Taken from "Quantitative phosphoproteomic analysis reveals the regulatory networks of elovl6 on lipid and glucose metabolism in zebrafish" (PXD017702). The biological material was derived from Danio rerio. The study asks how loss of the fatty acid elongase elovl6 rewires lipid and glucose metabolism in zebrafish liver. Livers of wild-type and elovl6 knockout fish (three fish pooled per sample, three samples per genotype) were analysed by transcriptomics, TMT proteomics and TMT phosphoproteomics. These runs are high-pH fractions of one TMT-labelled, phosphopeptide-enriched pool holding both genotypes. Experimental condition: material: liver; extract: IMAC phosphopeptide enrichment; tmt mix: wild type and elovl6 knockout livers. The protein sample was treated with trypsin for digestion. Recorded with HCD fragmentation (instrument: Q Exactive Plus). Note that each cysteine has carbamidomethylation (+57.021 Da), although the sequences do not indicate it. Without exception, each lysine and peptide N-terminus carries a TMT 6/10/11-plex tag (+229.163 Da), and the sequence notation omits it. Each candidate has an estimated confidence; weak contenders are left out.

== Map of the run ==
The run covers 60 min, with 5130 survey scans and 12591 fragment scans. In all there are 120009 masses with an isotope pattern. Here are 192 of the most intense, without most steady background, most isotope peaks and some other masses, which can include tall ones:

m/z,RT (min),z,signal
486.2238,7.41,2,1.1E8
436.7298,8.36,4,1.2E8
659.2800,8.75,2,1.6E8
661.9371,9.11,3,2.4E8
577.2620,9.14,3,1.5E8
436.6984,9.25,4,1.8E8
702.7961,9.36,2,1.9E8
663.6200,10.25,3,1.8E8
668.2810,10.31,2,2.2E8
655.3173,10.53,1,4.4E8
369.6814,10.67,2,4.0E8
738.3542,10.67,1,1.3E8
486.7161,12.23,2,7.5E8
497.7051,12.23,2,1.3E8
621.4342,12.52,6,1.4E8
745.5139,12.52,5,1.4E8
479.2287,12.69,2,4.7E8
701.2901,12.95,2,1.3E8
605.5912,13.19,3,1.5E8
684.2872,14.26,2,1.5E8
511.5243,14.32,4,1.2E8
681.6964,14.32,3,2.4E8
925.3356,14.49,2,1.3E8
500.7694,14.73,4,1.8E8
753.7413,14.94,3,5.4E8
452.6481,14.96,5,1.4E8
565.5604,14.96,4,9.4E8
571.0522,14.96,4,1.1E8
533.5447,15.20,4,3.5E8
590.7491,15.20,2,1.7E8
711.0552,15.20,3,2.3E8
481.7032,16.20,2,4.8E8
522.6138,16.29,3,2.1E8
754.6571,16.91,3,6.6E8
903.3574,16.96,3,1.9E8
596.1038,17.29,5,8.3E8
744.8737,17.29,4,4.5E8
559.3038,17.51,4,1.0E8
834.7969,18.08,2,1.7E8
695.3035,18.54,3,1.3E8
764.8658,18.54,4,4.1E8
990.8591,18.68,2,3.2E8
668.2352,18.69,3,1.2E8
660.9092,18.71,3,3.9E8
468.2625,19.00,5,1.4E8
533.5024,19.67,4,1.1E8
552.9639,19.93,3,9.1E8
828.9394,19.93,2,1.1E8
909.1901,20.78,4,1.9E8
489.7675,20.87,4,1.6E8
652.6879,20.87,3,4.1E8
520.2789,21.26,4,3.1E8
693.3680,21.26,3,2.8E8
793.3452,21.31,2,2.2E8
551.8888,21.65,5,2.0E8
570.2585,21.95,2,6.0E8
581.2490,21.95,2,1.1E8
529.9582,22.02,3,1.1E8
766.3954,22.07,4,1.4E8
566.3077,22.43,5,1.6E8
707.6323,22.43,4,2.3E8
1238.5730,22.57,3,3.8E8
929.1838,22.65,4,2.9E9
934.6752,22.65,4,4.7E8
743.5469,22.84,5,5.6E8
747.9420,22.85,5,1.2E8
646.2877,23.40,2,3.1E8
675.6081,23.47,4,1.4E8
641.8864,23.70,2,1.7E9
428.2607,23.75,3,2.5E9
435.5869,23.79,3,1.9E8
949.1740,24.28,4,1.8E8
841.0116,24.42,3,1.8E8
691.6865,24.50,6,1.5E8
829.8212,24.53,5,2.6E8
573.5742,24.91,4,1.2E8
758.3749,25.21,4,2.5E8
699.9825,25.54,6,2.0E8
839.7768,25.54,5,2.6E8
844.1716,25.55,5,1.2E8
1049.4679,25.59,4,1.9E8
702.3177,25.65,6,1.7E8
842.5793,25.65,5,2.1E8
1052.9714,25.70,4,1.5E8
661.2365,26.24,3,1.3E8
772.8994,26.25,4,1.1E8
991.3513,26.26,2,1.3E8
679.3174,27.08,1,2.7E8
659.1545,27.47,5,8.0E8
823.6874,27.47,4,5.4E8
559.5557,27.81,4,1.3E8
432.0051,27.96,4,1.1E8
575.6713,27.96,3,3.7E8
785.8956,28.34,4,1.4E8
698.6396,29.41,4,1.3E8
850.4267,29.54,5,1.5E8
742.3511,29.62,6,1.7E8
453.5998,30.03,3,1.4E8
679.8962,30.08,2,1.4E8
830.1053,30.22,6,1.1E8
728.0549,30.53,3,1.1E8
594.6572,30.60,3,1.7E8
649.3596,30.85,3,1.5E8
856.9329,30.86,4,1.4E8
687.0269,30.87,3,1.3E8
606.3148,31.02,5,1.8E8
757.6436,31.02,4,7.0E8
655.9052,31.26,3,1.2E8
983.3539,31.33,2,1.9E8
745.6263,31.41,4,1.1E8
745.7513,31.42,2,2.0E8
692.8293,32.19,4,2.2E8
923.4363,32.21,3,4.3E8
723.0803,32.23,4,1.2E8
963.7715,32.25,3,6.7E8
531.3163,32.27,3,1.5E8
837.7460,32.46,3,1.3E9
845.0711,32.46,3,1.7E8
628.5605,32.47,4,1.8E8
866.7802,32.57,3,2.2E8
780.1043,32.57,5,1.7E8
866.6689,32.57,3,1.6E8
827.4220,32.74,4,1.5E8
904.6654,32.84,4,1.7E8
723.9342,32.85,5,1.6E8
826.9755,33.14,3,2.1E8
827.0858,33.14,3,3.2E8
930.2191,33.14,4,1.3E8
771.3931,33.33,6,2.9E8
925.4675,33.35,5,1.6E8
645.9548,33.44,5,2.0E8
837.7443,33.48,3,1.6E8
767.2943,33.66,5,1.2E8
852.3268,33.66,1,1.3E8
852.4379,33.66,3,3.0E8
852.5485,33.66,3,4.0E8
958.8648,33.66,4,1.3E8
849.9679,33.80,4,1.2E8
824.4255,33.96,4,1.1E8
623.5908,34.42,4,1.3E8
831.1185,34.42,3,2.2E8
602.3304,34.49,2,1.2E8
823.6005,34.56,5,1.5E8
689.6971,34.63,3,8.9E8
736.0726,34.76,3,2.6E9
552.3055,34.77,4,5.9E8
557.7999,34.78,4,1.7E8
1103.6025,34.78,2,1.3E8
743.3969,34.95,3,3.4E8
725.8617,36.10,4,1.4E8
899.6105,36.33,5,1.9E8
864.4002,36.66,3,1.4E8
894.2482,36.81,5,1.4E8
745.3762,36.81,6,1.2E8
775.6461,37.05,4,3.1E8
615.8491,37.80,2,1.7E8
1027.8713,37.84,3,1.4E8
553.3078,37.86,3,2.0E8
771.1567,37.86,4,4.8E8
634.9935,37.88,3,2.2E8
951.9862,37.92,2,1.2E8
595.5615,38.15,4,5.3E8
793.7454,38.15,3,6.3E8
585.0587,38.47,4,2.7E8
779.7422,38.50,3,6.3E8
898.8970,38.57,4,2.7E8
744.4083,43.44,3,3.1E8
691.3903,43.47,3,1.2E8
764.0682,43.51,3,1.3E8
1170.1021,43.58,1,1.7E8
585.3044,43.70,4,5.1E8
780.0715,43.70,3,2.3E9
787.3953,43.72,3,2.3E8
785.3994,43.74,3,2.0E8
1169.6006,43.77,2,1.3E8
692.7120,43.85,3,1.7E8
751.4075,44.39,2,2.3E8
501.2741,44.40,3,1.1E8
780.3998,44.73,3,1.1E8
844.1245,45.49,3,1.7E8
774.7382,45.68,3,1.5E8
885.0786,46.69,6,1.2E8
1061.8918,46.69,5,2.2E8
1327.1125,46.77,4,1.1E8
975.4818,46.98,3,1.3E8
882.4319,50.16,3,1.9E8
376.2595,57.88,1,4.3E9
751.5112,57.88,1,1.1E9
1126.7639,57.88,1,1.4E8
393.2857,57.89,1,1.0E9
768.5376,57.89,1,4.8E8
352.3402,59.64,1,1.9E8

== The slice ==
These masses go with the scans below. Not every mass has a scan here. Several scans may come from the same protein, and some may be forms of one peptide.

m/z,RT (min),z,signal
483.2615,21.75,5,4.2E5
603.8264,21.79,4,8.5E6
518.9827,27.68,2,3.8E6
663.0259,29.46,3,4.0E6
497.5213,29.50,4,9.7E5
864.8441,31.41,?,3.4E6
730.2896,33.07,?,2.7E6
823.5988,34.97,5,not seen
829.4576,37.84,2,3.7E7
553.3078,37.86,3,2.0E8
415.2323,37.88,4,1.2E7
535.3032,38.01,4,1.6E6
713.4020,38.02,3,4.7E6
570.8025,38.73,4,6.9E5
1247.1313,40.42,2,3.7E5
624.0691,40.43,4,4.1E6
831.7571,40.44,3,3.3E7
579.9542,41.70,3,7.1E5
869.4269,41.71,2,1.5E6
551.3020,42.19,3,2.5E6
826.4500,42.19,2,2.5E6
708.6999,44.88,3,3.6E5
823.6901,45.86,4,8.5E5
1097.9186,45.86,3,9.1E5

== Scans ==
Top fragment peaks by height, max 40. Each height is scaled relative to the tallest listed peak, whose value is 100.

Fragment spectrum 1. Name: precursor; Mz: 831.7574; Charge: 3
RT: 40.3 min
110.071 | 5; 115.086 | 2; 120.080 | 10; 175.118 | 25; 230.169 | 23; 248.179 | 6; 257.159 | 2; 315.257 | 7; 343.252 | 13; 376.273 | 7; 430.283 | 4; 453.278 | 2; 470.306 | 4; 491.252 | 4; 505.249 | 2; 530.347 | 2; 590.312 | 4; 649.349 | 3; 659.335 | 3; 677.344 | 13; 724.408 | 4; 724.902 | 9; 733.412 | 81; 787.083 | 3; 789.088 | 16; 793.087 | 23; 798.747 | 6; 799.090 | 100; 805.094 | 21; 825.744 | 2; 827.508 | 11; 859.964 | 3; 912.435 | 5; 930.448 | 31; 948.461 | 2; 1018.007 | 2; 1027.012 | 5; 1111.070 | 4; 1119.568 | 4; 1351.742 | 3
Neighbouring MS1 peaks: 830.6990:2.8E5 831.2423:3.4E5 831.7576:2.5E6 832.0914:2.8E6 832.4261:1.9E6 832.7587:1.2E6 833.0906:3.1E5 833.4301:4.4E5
Putative IDs:
1. ISCSPSS[+79.9663]PPSSGGRPLFPVVR	likely, 75%
2. ISCSPS[+79.9663]SPPSSGGRPLFPVVR	unlikely, 10%
These differ only in where the modification sits.
Source protein: Thyroid hormone receptor-associated protein 3b isoform X1 (thrap3b, A0AB32TCL0), if the peptide is right
Ion assignments under the best match:
imm F 120.08
y1 175.12
tag ion 230.17
y2-NH3 257.16
a1 315.26
b1 343.25
b2 430.28
y4-NH3 453.28
y4 470.31
b3 590.31
a4 649.35
b4-H2O 659.34
b4 677.34
y14-H2O 2+ 724.41
y14-NH3 2+ 724.90
y14 2+ 733.41
prec-H3PO4 3+ 799.09
prec-H2O 3+ 825.74
y7 827.51
y17-H3PO4 2+ 859.96
b7-H3PO4 930.45
y20-H3PO4 2+ 1027.01
b20-H3PO4 2+ 1111.07
y13-NH3 1351.74

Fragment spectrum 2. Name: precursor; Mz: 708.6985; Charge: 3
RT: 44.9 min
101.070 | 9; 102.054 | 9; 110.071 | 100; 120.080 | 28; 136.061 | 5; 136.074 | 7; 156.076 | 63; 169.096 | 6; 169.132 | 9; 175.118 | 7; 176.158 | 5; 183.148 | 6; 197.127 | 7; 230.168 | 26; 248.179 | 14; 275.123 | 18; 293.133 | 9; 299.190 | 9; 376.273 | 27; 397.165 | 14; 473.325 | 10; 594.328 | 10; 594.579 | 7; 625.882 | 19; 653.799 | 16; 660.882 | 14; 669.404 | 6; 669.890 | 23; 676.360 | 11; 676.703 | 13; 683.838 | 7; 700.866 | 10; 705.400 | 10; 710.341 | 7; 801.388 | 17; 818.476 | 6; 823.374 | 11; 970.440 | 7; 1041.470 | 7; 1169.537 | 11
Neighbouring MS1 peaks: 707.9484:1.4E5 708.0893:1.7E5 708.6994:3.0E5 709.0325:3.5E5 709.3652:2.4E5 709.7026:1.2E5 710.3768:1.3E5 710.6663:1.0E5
Putative IDs:
1. S[+79.9663]PSELFAQHIVTIVHH	confident, 98%
Source protein: Thyroid hormone receptor-associated protein 3b isoform X1 (thrap3b, A0AB32TCL0)
Ion assignments:
imm Q 101.07
imm E 102.05
imm H 110.07
imm F 120.08
y1 156.08
tag ion 230.17
y2-H2O 275.12
y2 293.13
b1 397.17
b9 2+ 653.80
y6 705.40
b10 2+ 710.34
b12-H2O 2+ 801.39
y7 818.48
b5 823.37
b6 970.44
b7 1041.47
b8 1169.54

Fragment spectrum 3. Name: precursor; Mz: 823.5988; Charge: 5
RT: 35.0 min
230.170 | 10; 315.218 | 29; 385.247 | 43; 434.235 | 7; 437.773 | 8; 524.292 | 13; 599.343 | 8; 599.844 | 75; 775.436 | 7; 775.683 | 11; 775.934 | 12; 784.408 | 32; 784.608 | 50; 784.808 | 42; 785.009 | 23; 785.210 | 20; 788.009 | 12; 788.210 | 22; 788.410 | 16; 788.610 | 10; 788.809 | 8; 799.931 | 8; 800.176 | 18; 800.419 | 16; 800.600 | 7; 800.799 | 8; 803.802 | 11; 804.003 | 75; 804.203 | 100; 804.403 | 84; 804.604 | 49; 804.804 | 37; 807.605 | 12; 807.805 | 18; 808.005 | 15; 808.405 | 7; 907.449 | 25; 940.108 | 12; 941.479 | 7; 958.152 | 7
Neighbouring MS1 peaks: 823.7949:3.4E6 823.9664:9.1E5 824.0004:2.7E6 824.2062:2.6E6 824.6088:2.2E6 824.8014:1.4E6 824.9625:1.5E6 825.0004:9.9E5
Putative IDs:
1. EASKPTGS[+79.9663]PPEESGKWEGMTDYDAS[+79.9663]PKR	possible, 50%
Source protein: Thyroid hormone receptor-associated protein 3b isoform X1 (thrap3b, A0AB32TCL0), if the peptide is right
Ion assignments:
tag ion 230.17
y3 2+ 315.22
y5-H3PO4 2+ 385.25
y5 2+ 434.24
b4 2+ 437.77
y7-H3PO4 2+ 524.29
b8-H3PO4 2+ 599.84
prec-H3PO4 5+ 804.00
prec-H3PO4 5+ M+1 804.20
prec-H3PO4 5+ M+2 804.40
prec-H3PO4 5+ M+3 804.60
y20 3+ 940.11

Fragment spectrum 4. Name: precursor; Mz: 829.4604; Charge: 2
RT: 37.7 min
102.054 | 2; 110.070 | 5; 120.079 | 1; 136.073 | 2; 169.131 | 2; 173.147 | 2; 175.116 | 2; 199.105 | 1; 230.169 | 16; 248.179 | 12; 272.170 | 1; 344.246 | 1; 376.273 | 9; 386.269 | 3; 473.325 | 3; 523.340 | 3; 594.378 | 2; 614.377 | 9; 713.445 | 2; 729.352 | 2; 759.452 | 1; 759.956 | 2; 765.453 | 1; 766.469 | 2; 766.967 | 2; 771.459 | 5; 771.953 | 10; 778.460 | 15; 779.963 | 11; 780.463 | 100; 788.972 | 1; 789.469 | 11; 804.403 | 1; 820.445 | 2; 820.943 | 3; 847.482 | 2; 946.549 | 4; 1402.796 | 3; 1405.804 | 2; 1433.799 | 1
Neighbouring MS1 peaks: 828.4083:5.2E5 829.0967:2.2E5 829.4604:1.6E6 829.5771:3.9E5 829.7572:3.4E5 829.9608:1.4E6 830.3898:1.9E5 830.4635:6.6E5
Putative IDs:
1. RIDVS[+79.9663]PSAFK	confident, 99%
Source protein: Thyroid hormone receptor-associated protein 3b isoform X1 (thrap3b, A0AB32TCL0)
Ion assignments:
imm F 120.08
tag ion 230.17
y1 376.27
b1 386.27
y2 523.34
y3 594.38
b3 614.38
b4 713.45
y5 778.46
prec-H3PO4 2+ 780.46
prec-H2O 2+ 820.45
prec-NH3 2+ 820.94
y6-H3PO4 847.48
y7-H3PO4 946.55

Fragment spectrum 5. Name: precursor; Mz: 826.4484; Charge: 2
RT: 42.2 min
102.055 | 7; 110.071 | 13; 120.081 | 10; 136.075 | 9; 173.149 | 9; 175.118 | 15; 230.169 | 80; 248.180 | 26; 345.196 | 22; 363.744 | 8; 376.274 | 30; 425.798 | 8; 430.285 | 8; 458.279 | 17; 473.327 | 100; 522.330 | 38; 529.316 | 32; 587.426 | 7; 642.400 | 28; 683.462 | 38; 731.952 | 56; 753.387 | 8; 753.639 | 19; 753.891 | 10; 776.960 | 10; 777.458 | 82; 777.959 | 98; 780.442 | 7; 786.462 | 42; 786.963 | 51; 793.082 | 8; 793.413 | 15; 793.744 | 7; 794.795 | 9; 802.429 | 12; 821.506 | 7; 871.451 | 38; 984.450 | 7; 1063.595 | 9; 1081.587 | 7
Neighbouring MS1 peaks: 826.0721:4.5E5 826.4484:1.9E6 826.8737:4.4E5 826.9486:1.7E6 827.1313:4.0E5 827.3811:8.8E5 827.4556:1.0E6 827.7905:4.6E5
Putative IDs:
1. DLALCS[+79.9663]PLPK	confident, 99%
Source protein: Protein FAM117B isoform X1 (fam117bb, A0AB32TZJ0)
Ion assignments:
tag ion 230.17
b1 345.20
y1 376.27
a2 430.29
b2 458.28
y2 473.33
b3 529.32
b4 642.40
y4 683.46
prec-H3PO4 2+ 777.46
prec-H3PO4 2+ M+1 777.96
b5 802.43
b6-H3PO4 871.45
b8-H3PO4 1081.59

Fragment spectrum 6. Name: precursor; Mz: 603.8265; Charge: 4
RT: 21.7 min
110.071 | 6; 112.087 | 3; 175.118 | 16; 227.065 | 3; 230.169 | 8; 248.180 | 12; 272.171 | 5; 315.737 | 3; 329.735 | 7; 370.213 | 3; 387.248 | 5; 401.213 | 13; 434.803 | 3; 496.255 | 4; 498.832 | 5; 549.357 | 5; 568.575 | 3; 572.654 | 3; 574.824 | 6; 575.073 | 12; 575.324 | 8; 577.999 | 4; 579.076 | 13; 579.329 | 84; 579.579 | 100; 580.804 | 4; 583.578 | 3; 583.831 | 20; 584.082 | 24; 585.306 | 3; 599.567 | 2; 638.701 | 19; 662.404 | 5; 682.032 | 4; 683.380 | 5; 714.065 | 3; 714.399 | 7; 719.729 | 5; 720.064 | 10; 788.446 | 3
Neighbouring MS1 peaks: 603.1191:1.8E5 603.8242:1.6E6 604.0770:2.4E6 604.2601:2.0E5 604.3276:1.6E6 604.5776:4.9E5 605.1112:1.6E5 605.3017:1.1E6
Putative IDs:
1. AKPLQTPEHDRLS[+79.9663]PER	confident, 99%
Source protein: Protein FAM117B isoform X1 (fam117bb, A0AB32TZJ0)
Ion assignments:
imm H 110.07
imm R-NH3 112.09
y1 175.12
tag ion 230.17
b2 2+ 329.74
y6-H3PO4 2+ 370.21
y3 401.21
b4 2+ 434.80
y8-H3PO4 2+ 496.26
b5 2+ 498.83
b6 2+ 549.36
b11 3+ 578.00
prec-H3PO4 4+ 579.33
prec-H3PO4 4+ M+1 579.58
prec-NH3 4+ 599.57
b8 2+ 662.40
b10 2+ 788.45

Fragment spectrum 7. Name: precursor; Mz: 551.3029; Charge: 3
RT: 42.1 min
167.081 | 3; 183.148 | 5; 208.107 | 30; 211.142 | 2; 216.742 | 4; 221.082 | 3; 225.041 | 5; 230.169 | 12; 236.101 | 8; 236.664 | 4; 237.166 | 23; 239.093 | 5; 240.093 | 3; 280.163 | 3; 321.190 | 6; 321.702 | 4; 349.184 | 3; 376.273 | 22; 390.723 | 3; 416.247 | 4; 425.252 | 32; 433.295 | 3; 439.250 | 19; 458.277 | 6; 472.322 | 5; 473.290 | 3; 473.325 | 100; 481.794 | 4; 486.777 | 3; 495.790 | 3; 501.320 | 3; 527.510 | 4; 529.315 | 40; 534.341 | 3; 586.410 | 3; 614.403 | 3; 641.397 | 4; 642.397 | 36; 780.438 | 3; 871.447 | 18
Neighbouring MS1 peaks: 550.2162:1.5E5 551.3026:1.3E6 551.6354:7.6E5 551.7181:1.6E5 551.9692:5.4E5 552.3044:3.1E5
Same neutral mass as scan 5, at another charge and at about the same time. Recurring here: scan 5's b2, b3, b4, y1 and y2.
Putative IDs:
1. DLALCS[+79.9663]PLPK	confident, 99%
Source protein: Protein FAM117B isoform X1 (fam117bb, A0AB32TZJ0)
Ion assignments:
internal-PL-CO 183.15
internal-PL 211.14
tag ion 230.17
y2 2+ 237.17
y1 376.27
b2 458.28
y2 473.33
a3 501.32
b3 529.32
y3 586.41
a4 614.40
b4 642.40
b6-H3PO4 871.45

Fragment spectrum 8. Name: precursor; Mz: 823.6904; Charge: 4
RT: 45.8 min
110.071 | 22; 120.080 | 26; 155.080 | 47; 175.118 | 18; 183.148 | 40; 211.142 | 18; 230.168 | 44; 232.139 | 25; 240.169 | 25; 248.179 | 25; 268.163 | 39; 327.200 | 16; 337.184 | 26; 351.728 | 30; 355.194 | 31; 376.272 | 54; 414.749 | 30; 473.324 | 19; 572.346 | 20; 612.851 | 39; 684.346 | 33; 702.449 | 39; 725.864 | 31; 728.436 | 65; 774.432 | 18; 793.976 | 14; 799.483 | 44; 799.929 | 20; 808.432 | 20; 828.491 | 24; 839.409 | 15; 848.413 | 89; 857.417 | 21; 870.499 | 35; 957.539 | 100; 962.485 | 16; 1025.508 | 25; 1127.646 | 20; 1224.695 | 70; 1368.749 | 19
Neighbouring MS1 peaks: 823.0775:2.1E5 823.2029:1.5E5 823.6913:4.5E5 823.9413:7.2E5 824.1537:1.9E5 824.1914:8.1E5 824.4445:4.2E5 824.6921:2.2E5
Putative IDs:
1. KN[+0.9840]GS[+79.9663]PTSGVTTGSPIGSPGISAAGVNLLGR	probable, 90%
Source protein: Protein FAM117B isoform X1 (fam117bb, A0AB32TZJ0)
Ion assignments:
internal-PG 155.08
y1 175.12
internal-PI-CO 183.15
internal-PI 211.14
tag ion 230.17
y2 232.14
internal-PIG 268.16
internal-VNL 327.20
b2 2+ 351.73
internal-GSPI 355.19
b4-H3PO4 2+ 414.75
y5 572.35
y13 2+ 612.85
b9 2+ 684.35
b2 702.45
b10-H2O 2+ 725.86
y7 728.44
b13-H3PO4 2+ 808.43
b4-H3PO4 828.49
b13-H2O 2+ 848.41
b13 2+ 857.42
y10 957.54
b15 2+ 962.49
b17-H2O 2+ 1025.51
y12 1127.65
y13 1224.70
y15 1368.75

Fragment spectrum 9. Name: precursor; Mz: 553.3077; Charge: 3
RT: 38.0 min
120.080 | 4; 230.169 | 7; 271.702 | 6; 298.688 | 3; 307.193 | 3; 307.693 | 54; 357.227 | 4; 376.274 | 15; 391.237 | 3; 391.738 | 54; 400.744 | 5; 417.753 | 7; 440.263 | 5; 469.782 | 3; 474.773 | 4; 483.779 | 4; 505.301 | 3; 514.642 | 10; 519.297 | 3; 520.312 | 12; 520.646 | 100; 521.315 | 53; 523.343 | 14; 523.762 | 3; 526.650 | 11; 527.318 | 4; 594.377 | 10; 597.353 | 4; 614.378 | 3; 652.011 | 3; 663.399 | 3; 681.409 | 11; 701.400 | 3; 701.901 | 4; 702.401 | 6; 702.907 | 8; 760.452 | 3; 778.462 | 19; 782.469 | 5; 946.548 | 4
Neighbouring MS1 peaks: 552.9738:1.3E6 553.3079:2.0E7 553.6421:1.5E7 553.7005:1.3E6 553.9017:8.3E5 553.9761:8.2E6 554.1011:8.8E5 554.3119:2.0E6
The same neutral mass as scan 4, at another charge and at about the same time. Shared peaks include that scan's b3, y1, y2, y3 and y5.
Putative IDs:
1. RIDVS[+79.9663]PSAFK	confident, 99%
Source protein: Thyroid hormone receptor-associated protein 3b isoform X1 (thrap3b, A0AB32TCL0)
Ion assignments:
imm F 120.08
tag ion 230.17
b3-H2O 2+ 298.69
b3 2+ 307.69
b4 2+ 357.23
y1 376.27
b5-H3PO4 2+ 391.74
b6-H3PO4 2+ 440.26
b7-H3PO4 2+ 483.78
b8-H3PO4 2+ 519.30
prec-H3PO4 3+ 520.65
y2 523.34
b7-H2O 2+ 523.76
y3 594.38
b3-NH3 597.35
b3 614.38
y4-H2O 663.40
y4 681.41
y5-H2O 760.45
y5 778.46
b5-H3PO4 782.47
y7-H3PO4 946.55

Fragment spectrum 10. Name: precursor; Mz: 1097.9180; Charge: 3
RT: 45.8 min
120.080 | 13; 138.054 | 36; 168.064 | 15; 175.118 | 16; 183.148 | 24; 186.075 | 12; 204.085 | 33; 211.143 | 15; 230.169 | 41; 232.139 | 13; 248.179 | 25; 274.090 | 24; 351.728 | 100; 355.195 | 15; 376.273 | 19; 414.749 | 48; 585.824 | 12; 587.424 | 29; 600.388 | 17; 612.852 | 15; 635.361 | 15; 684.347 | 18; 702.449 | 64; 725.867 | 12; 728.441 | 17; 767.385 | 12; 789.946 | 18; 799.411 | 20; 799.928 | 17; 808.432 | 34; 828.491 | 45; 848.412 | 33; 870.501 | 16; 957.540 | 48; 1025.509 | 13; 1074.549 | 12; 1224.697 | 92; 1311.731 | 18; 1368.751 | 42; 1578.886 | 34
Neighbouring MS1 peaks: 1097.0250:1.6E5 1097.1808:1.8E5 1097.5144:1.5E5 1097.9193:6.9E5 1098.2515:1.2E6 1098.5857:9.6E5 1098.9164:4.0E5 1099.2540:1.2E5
The same neutral mass as scan 8, at another charge and at about the same time. Recurring here: scan 8's b9 2+, y1, y2, y7, y10, y13, y13 2+ and y15.
Putative IDs:
1. KN[+0.9840]GS[+79.9663]PTSGVTTGSPIGSPGISAAGVNLLGR	probable, 90%
Source protein: Protein FAM117B isoform X1 (fam117bb, A0AB32TZJ0)
Ion assignments:
y1 175.12
internal-PI-CO 183.15
internal-PI 211.14
tag ion 230.17
y2 232.14
b2 2+ 351.73
internal-GSPI 355.20
b4-H3PO4 2+ 414.75
b8-H3PO4 2+ 585.82
b1 587.42
y13 2+ 612.85
b9-H3PO4 2+ 635.36
b9 2+ 684.35
b2 702.45
b10-H2O 2+ 725.87
y7 728.44
y17 2+ 789.95
b13-H3PO4 2+ 808.43
b4-H3PO4 828.49
b13-H2O 2+ 848.41
y9 870.50
y10 957.54
b17-H2O 2+ 1025.51
y13 1224.70
y14 1311.73
y15 1368.75
y17 1578.89

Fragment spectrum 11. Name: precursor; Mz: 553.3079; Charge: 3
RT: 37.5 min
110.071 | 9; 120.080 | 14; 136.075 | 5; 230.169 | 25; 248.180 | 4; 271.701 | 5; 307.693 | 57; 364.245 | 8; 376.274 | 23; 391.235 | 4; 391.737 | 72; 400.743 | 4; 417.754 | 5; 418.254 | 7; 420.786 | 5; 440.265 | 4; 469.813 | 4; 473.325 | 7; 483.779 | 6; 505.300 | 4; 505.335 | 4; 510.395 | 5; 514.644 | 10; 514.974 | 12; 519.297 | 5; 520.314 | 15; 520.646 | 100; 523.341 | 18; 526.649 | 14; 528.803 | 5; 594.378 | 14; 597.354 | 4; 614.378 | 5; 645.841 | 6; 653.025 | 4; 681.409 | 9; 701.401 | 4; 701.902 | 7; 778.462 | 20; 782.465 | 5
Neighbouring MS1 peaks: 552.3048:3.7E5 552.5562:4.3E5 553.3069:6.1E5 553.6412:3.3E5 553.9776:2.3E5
The same precursor as scan 9. Shared peaks include scan 9's b3, b3 2+, y1, y2, y3, y4 and y5.
Putative IDs:
1. RIDVS[+79.9663]PSAFK	confident, 99%
Source protein: Thyroid hormone receptor-associated protein 3b isoform X1 (thrap3b, A0AB32TCL0)
Ion assignments:
imm F 120.08
tag ion 230.17
b3 2+ 307.69
y1 376.27
b5-H3PO4 2+ 391.74
b6-H3PO4 2+ 440.27
b7-H3PO4 2+ 483.78
y2-H2O 505.34
b8-H3PO4 2+ 519.30
prec-H3PO4 3+ 520.65
y2 523.34
y3 594.38
b3-NH3 597.35
b3 614.38
y4 681.41
y5 778.46
b5-H3PO4 782.47

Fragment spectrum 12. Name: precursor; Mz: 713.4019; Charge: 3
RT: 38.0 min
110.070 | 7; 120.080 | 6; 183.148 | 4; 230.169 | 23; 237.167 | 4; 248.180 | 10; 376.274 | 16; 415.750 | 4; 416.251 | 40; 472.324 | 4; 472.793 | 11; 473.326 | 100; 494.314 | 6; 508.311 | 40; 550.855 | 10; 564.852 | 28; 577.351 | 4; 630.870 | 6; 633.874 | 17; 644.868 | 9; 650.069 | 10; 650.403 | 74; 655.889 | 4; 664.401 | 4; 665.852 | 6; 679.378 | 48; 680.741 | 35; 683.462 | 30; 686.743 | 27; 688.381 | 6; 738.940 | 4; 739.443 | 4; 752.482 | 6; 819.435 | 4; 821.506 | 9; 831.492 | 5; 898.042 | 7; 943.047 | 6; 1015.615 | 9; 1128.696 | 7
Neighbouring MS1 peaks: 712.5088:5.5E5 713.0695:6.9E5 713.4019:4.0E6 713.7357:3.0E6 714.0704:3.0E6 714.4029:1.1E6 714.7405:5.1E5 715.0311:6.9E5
Relative to scan 7, this peptide measures about 486.30 Da heavier. Shared peaks include scan 7's y1, y2 and y2 2+. Shifted by that mass: scan 7's b3 to 1015.62 (b5 here), b4 to 1128.70 (b6 here).
Putative IDs:
1. EKDLALCS[+79.9663]PLPK	confident, 99%
Source protein: Protein FAM117B isoform X1 (fam117bb, A0AB32TZJ0)
Ion assignments:
tag ion 230.17
y2 2+ 237.17
y1 376.27
b3 2+ 416.25
b4 2+ 472.79
y2 473.33
b5 2+ 508.31
b6 2+ 564.85
b7 2+ 644.87
b8-H3PO4 2+ 679.38
prec-H3PO4 3+ 680.74
y4 683.46
y5-H3PO4 752.48
b3 831.49
b5 1015.62
b6 1128.70

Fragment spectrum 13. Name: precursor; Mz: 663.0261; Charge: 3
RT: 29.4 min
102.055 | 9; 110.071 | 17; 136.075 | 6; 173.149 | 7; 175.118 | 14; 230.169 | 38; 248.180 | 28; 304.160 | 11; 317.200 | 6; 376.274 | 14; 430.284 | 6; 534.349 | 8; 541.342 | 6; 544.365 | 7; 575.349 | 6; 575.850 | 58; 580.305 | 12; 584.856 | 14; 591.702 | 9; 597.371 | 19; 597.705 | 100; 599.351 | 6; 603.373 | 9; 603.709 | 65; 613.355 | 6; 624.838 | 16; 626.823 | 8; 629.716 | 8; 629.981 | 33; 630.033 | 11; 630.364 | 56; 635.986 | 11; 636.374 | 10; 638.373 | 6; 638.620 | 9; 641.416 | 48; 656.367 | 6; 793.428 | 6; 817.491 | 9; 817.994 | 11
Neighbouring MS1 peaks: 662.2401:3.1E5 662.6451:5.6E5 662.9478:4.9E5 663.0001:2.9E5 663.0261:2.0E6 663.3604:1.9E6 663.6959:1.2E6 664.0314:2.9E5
Putative IDs:
1. SIGPAS[+79.9663]KS[+79.9663]PPAK	confident, 99%
Source protein: Thyroid hormone receptor-associated protein 3b isoform X1 (thrap3b, A0AB32TCL0)
Ion assignments:
tag ion 230.17
b1 317.20
y1 376.27
b2 430.28
y6-H3PO4 2+ 534.35
b7-H3PO4 2+ 541.34
y3 544.37
b8-H3PO4 2+ 624.84
prec-H3PO4 3+ 630.36
y4 641.42

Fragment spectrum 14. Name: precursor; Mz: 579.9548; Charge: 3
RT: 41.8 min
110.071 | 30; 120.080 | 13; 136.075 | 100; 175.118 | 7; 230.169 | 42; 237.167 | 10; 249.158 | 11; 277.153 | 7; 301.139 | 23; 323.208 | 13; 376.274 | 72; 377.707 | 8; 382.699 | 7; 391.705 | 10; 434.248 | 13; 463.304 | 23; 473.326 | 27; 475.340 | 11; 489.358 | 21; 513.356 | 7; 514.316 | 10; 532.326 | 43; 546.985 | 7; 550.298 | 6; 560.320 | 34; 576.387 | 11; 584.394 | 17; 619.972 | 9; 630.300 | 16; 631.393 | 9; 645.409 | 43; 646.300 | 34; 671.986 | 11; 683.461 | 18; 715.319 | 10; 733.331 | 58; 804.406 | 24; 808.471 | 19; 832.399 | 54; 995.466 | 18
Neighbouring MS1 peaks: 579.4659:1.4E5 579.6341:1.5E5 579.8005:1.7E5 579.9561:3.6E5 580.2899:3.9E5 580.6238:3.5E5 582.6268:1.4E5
Putative IDs:
1. WDDSVYLS[+79.9663]SK	confident, 98%
Source protein: Thyroid hormone receptor-associated protein 3b isoform X1 (thrap3b, A0AB32TCL0)
Ion assignments:
imm Y 136.08
tag ion 230.17
internal-YL-CO 249.16
internal-YL 277.15
y4-H3PO4 2+ 323.21
y1 376.27
y2 463.30
y3-H3PO4 532.33
y3 630.30
y4-H3PO4 645.41
b3 646.30
b4-H2O 715.32
b4 733.33
a5 804.41
y5-H3PO4 808.47
b5 832.40
b6 995.47

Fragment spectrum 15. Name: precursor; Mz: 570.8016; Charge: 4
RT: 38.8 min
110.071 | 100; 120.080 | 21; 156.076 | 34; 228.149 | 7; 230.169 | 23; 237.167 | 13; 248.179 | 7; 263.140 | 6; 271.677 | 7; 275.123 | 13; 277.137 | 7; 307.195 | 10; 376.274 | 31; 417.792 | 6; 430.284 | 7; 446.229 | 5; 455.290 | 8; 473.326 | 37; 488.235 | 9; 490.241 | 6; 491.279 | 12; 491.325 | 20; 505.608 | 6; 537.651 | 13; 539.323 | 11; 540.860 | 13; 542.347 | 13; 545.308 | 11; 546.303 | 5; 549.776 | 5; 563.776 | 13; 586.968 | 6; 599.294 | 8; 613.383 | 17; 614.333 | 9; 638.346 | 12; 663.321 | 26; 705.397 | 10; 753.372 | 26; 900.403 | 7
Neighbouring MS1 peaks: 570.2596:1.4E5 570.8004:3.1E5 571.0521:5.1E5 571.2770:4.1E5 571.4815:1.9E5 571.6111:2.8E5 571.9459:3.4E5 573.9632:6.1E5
Putative IDs:
1. RS[+79.9663]PSELFAQHIVTIVHH	confident, 98%
Source protein: Thyroid hormone receptor-associated protein 3b isoform X1 (thrap3b, A0AB32TCL0)
Ion assignments:
imm H 110.07
imm F 120.08
y1 156.08
b2-H3PO4 2+ 228.15
tag ion 230.17
y2-H2O 275.12
b2 2+ 277.14
b2-H3PO4 455.29
b10 3+ 488.24
b6 2+ 490.24
prec-H3PO4 4+ 546.30
b7 2+ 563.78
b8 2+ 599.29
b9-H3PO4 2+ 614.33
b9 2+ 663.32
y6 705.40

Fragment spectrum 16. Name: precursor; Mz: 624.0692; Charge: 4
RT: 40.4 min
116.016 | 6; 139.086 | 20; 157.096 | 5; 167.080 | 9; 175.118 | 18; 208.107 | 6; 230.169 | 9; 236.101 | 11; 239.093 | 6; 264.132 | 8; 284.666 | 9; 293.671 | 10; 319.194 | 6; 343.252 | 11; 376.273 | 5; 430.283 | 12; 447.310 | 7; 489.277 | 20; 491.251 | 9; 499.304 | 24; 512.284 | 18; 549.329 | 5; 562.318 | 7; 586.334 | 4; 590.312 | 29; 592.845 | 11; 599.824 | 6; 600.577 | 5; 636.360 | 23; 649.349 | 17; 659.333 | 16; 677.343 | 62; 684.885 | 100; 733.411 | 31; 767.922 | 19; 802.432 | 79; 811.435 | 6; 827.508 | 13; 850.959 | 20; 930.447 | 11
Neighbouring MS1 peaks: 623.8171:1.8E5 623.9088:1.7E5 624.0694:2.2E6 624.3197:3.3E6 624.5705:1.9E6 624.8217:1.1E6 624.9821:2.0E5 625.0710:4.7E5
Putative IDs:
1. ISCSPSS[+79.9663]PPSSGGRPLFPVVR	probable, 95%
Source protein: Thyroid hormone receptor-associated protein 3b isoform X1 (thrap3b, A0AB32TCL0)
Ion assignments:
y1 175.12
tag ion 230.17
b1 343.25
b2 430.28
y14 3+ 489.28
y10 2+ 549.33
a3 562.32
b3 590.31
y11 2+ 592.85
y12 2+ 636.36
a4 649.35
b4-H2O 659.33
b4 677.34
y13 2+ 684.89
y14 2+ 733.41
y15-H3PO4 2+ 767.92
y16-H3PO4 2+ 811.44
y7 827.51
b7-H3PO4 930.45

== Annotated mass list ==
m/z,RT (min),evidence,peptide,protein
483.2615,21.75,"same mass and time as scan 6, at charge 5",AKPLQTPEHDRLS[+79.9663]PER,fam117bb
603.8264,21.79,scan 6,AKPLQTPEHDRLS[+79.9663]PER,fam117bb
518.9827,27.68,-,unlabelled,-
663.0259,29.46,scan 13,SIGPAS[+79.9663]KS[+79.9663]PPAK,thrap3b
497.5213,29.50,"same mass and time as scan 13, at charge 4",SIGPAS[+79.9663]KS[+79.9663]PPAK,thrap3b
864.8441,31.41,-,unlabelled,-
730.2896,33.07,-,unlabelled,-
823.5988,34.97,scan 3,EASKPTGS[+79.9663]PPEESGKWEGMTDYDAS[+79.9663]PKR (uncertain),"thrap3b, if the peptide is right"
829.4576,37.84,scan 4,RIDVS[+79.9663]PSAFK,thrap3b
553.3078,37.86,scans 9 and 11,RIDVS[+79.9663]PSAFK,thrap3b
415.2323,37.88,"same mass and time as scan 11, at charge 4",RIDVS[+79.9663]PSAFK,thrap3b
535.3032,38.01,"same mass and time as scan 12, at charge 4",EKDLALCS[+79.9663]PLPK,fam117bb
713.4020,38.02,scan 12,EKDLALCS[+79.9663]PLPK,fam117bb
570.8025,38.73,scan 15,RS[+79.9663]PSELFAQHIVTIVHH,thrap3b
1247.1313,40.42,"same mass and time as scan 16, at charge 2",ISCSPSS[+79.9663]PPSSGGRPLFPVVR,thrap3b
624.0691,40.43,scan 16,ISCSPSS[+79.9663]PPSSGGRPLFPVVR,thrap3b
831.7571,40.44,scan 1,ISCSPSS[+79.9663]PPSSGGRPLFPVVR (uncertain),"thrap3b, if the peptide is right"
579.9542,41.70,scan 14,WDDSVYLS[+79.9663]SK,thrap3b
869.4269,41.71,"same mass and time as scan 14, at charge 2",WDDSVYLS[+79.9663]SK,thrap3b
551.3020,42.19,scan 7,DLALCS[+79.9663]PLPK,fam117bb
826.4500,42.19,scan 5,DLALCS[+79.9663]PLPK,fam117bb
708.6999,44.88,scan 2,S[+79.9663]PSELFAQHIVTIVHH,thrap3b
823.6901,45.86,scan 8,KN[+0.9840]GS[+79.9663]PTSGVTTGSPIGSPGISAAGVNLLGR,fam117bb
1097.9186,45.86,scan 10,KN[+0.9840]GS[+79.9663]PTSGVTTGSPIGSPGISAAGVNLLGR,fam117bb

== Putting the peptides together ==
- Scans 2, 4, 9, 11, 13, 14, 15 and 16: 6 peptides of Thyroid hormone receptor-associated protein 3b isoform X1 (thrap3b, A0AB32TCL0). These scans cover residues 270-281, 408-417, 459-479, 548-564 and 605-614 of its 898 residues. Scans 1 and 3 may belong here too.
- Scans 5, 6, 7, 8, 10 and 12: 4 peptides of Protein FAM117B isoform X1 (fam117bb, A0AB32TZJ0). These scans cover residues 7-36, 185-200 and 503-514 of its 631 residues.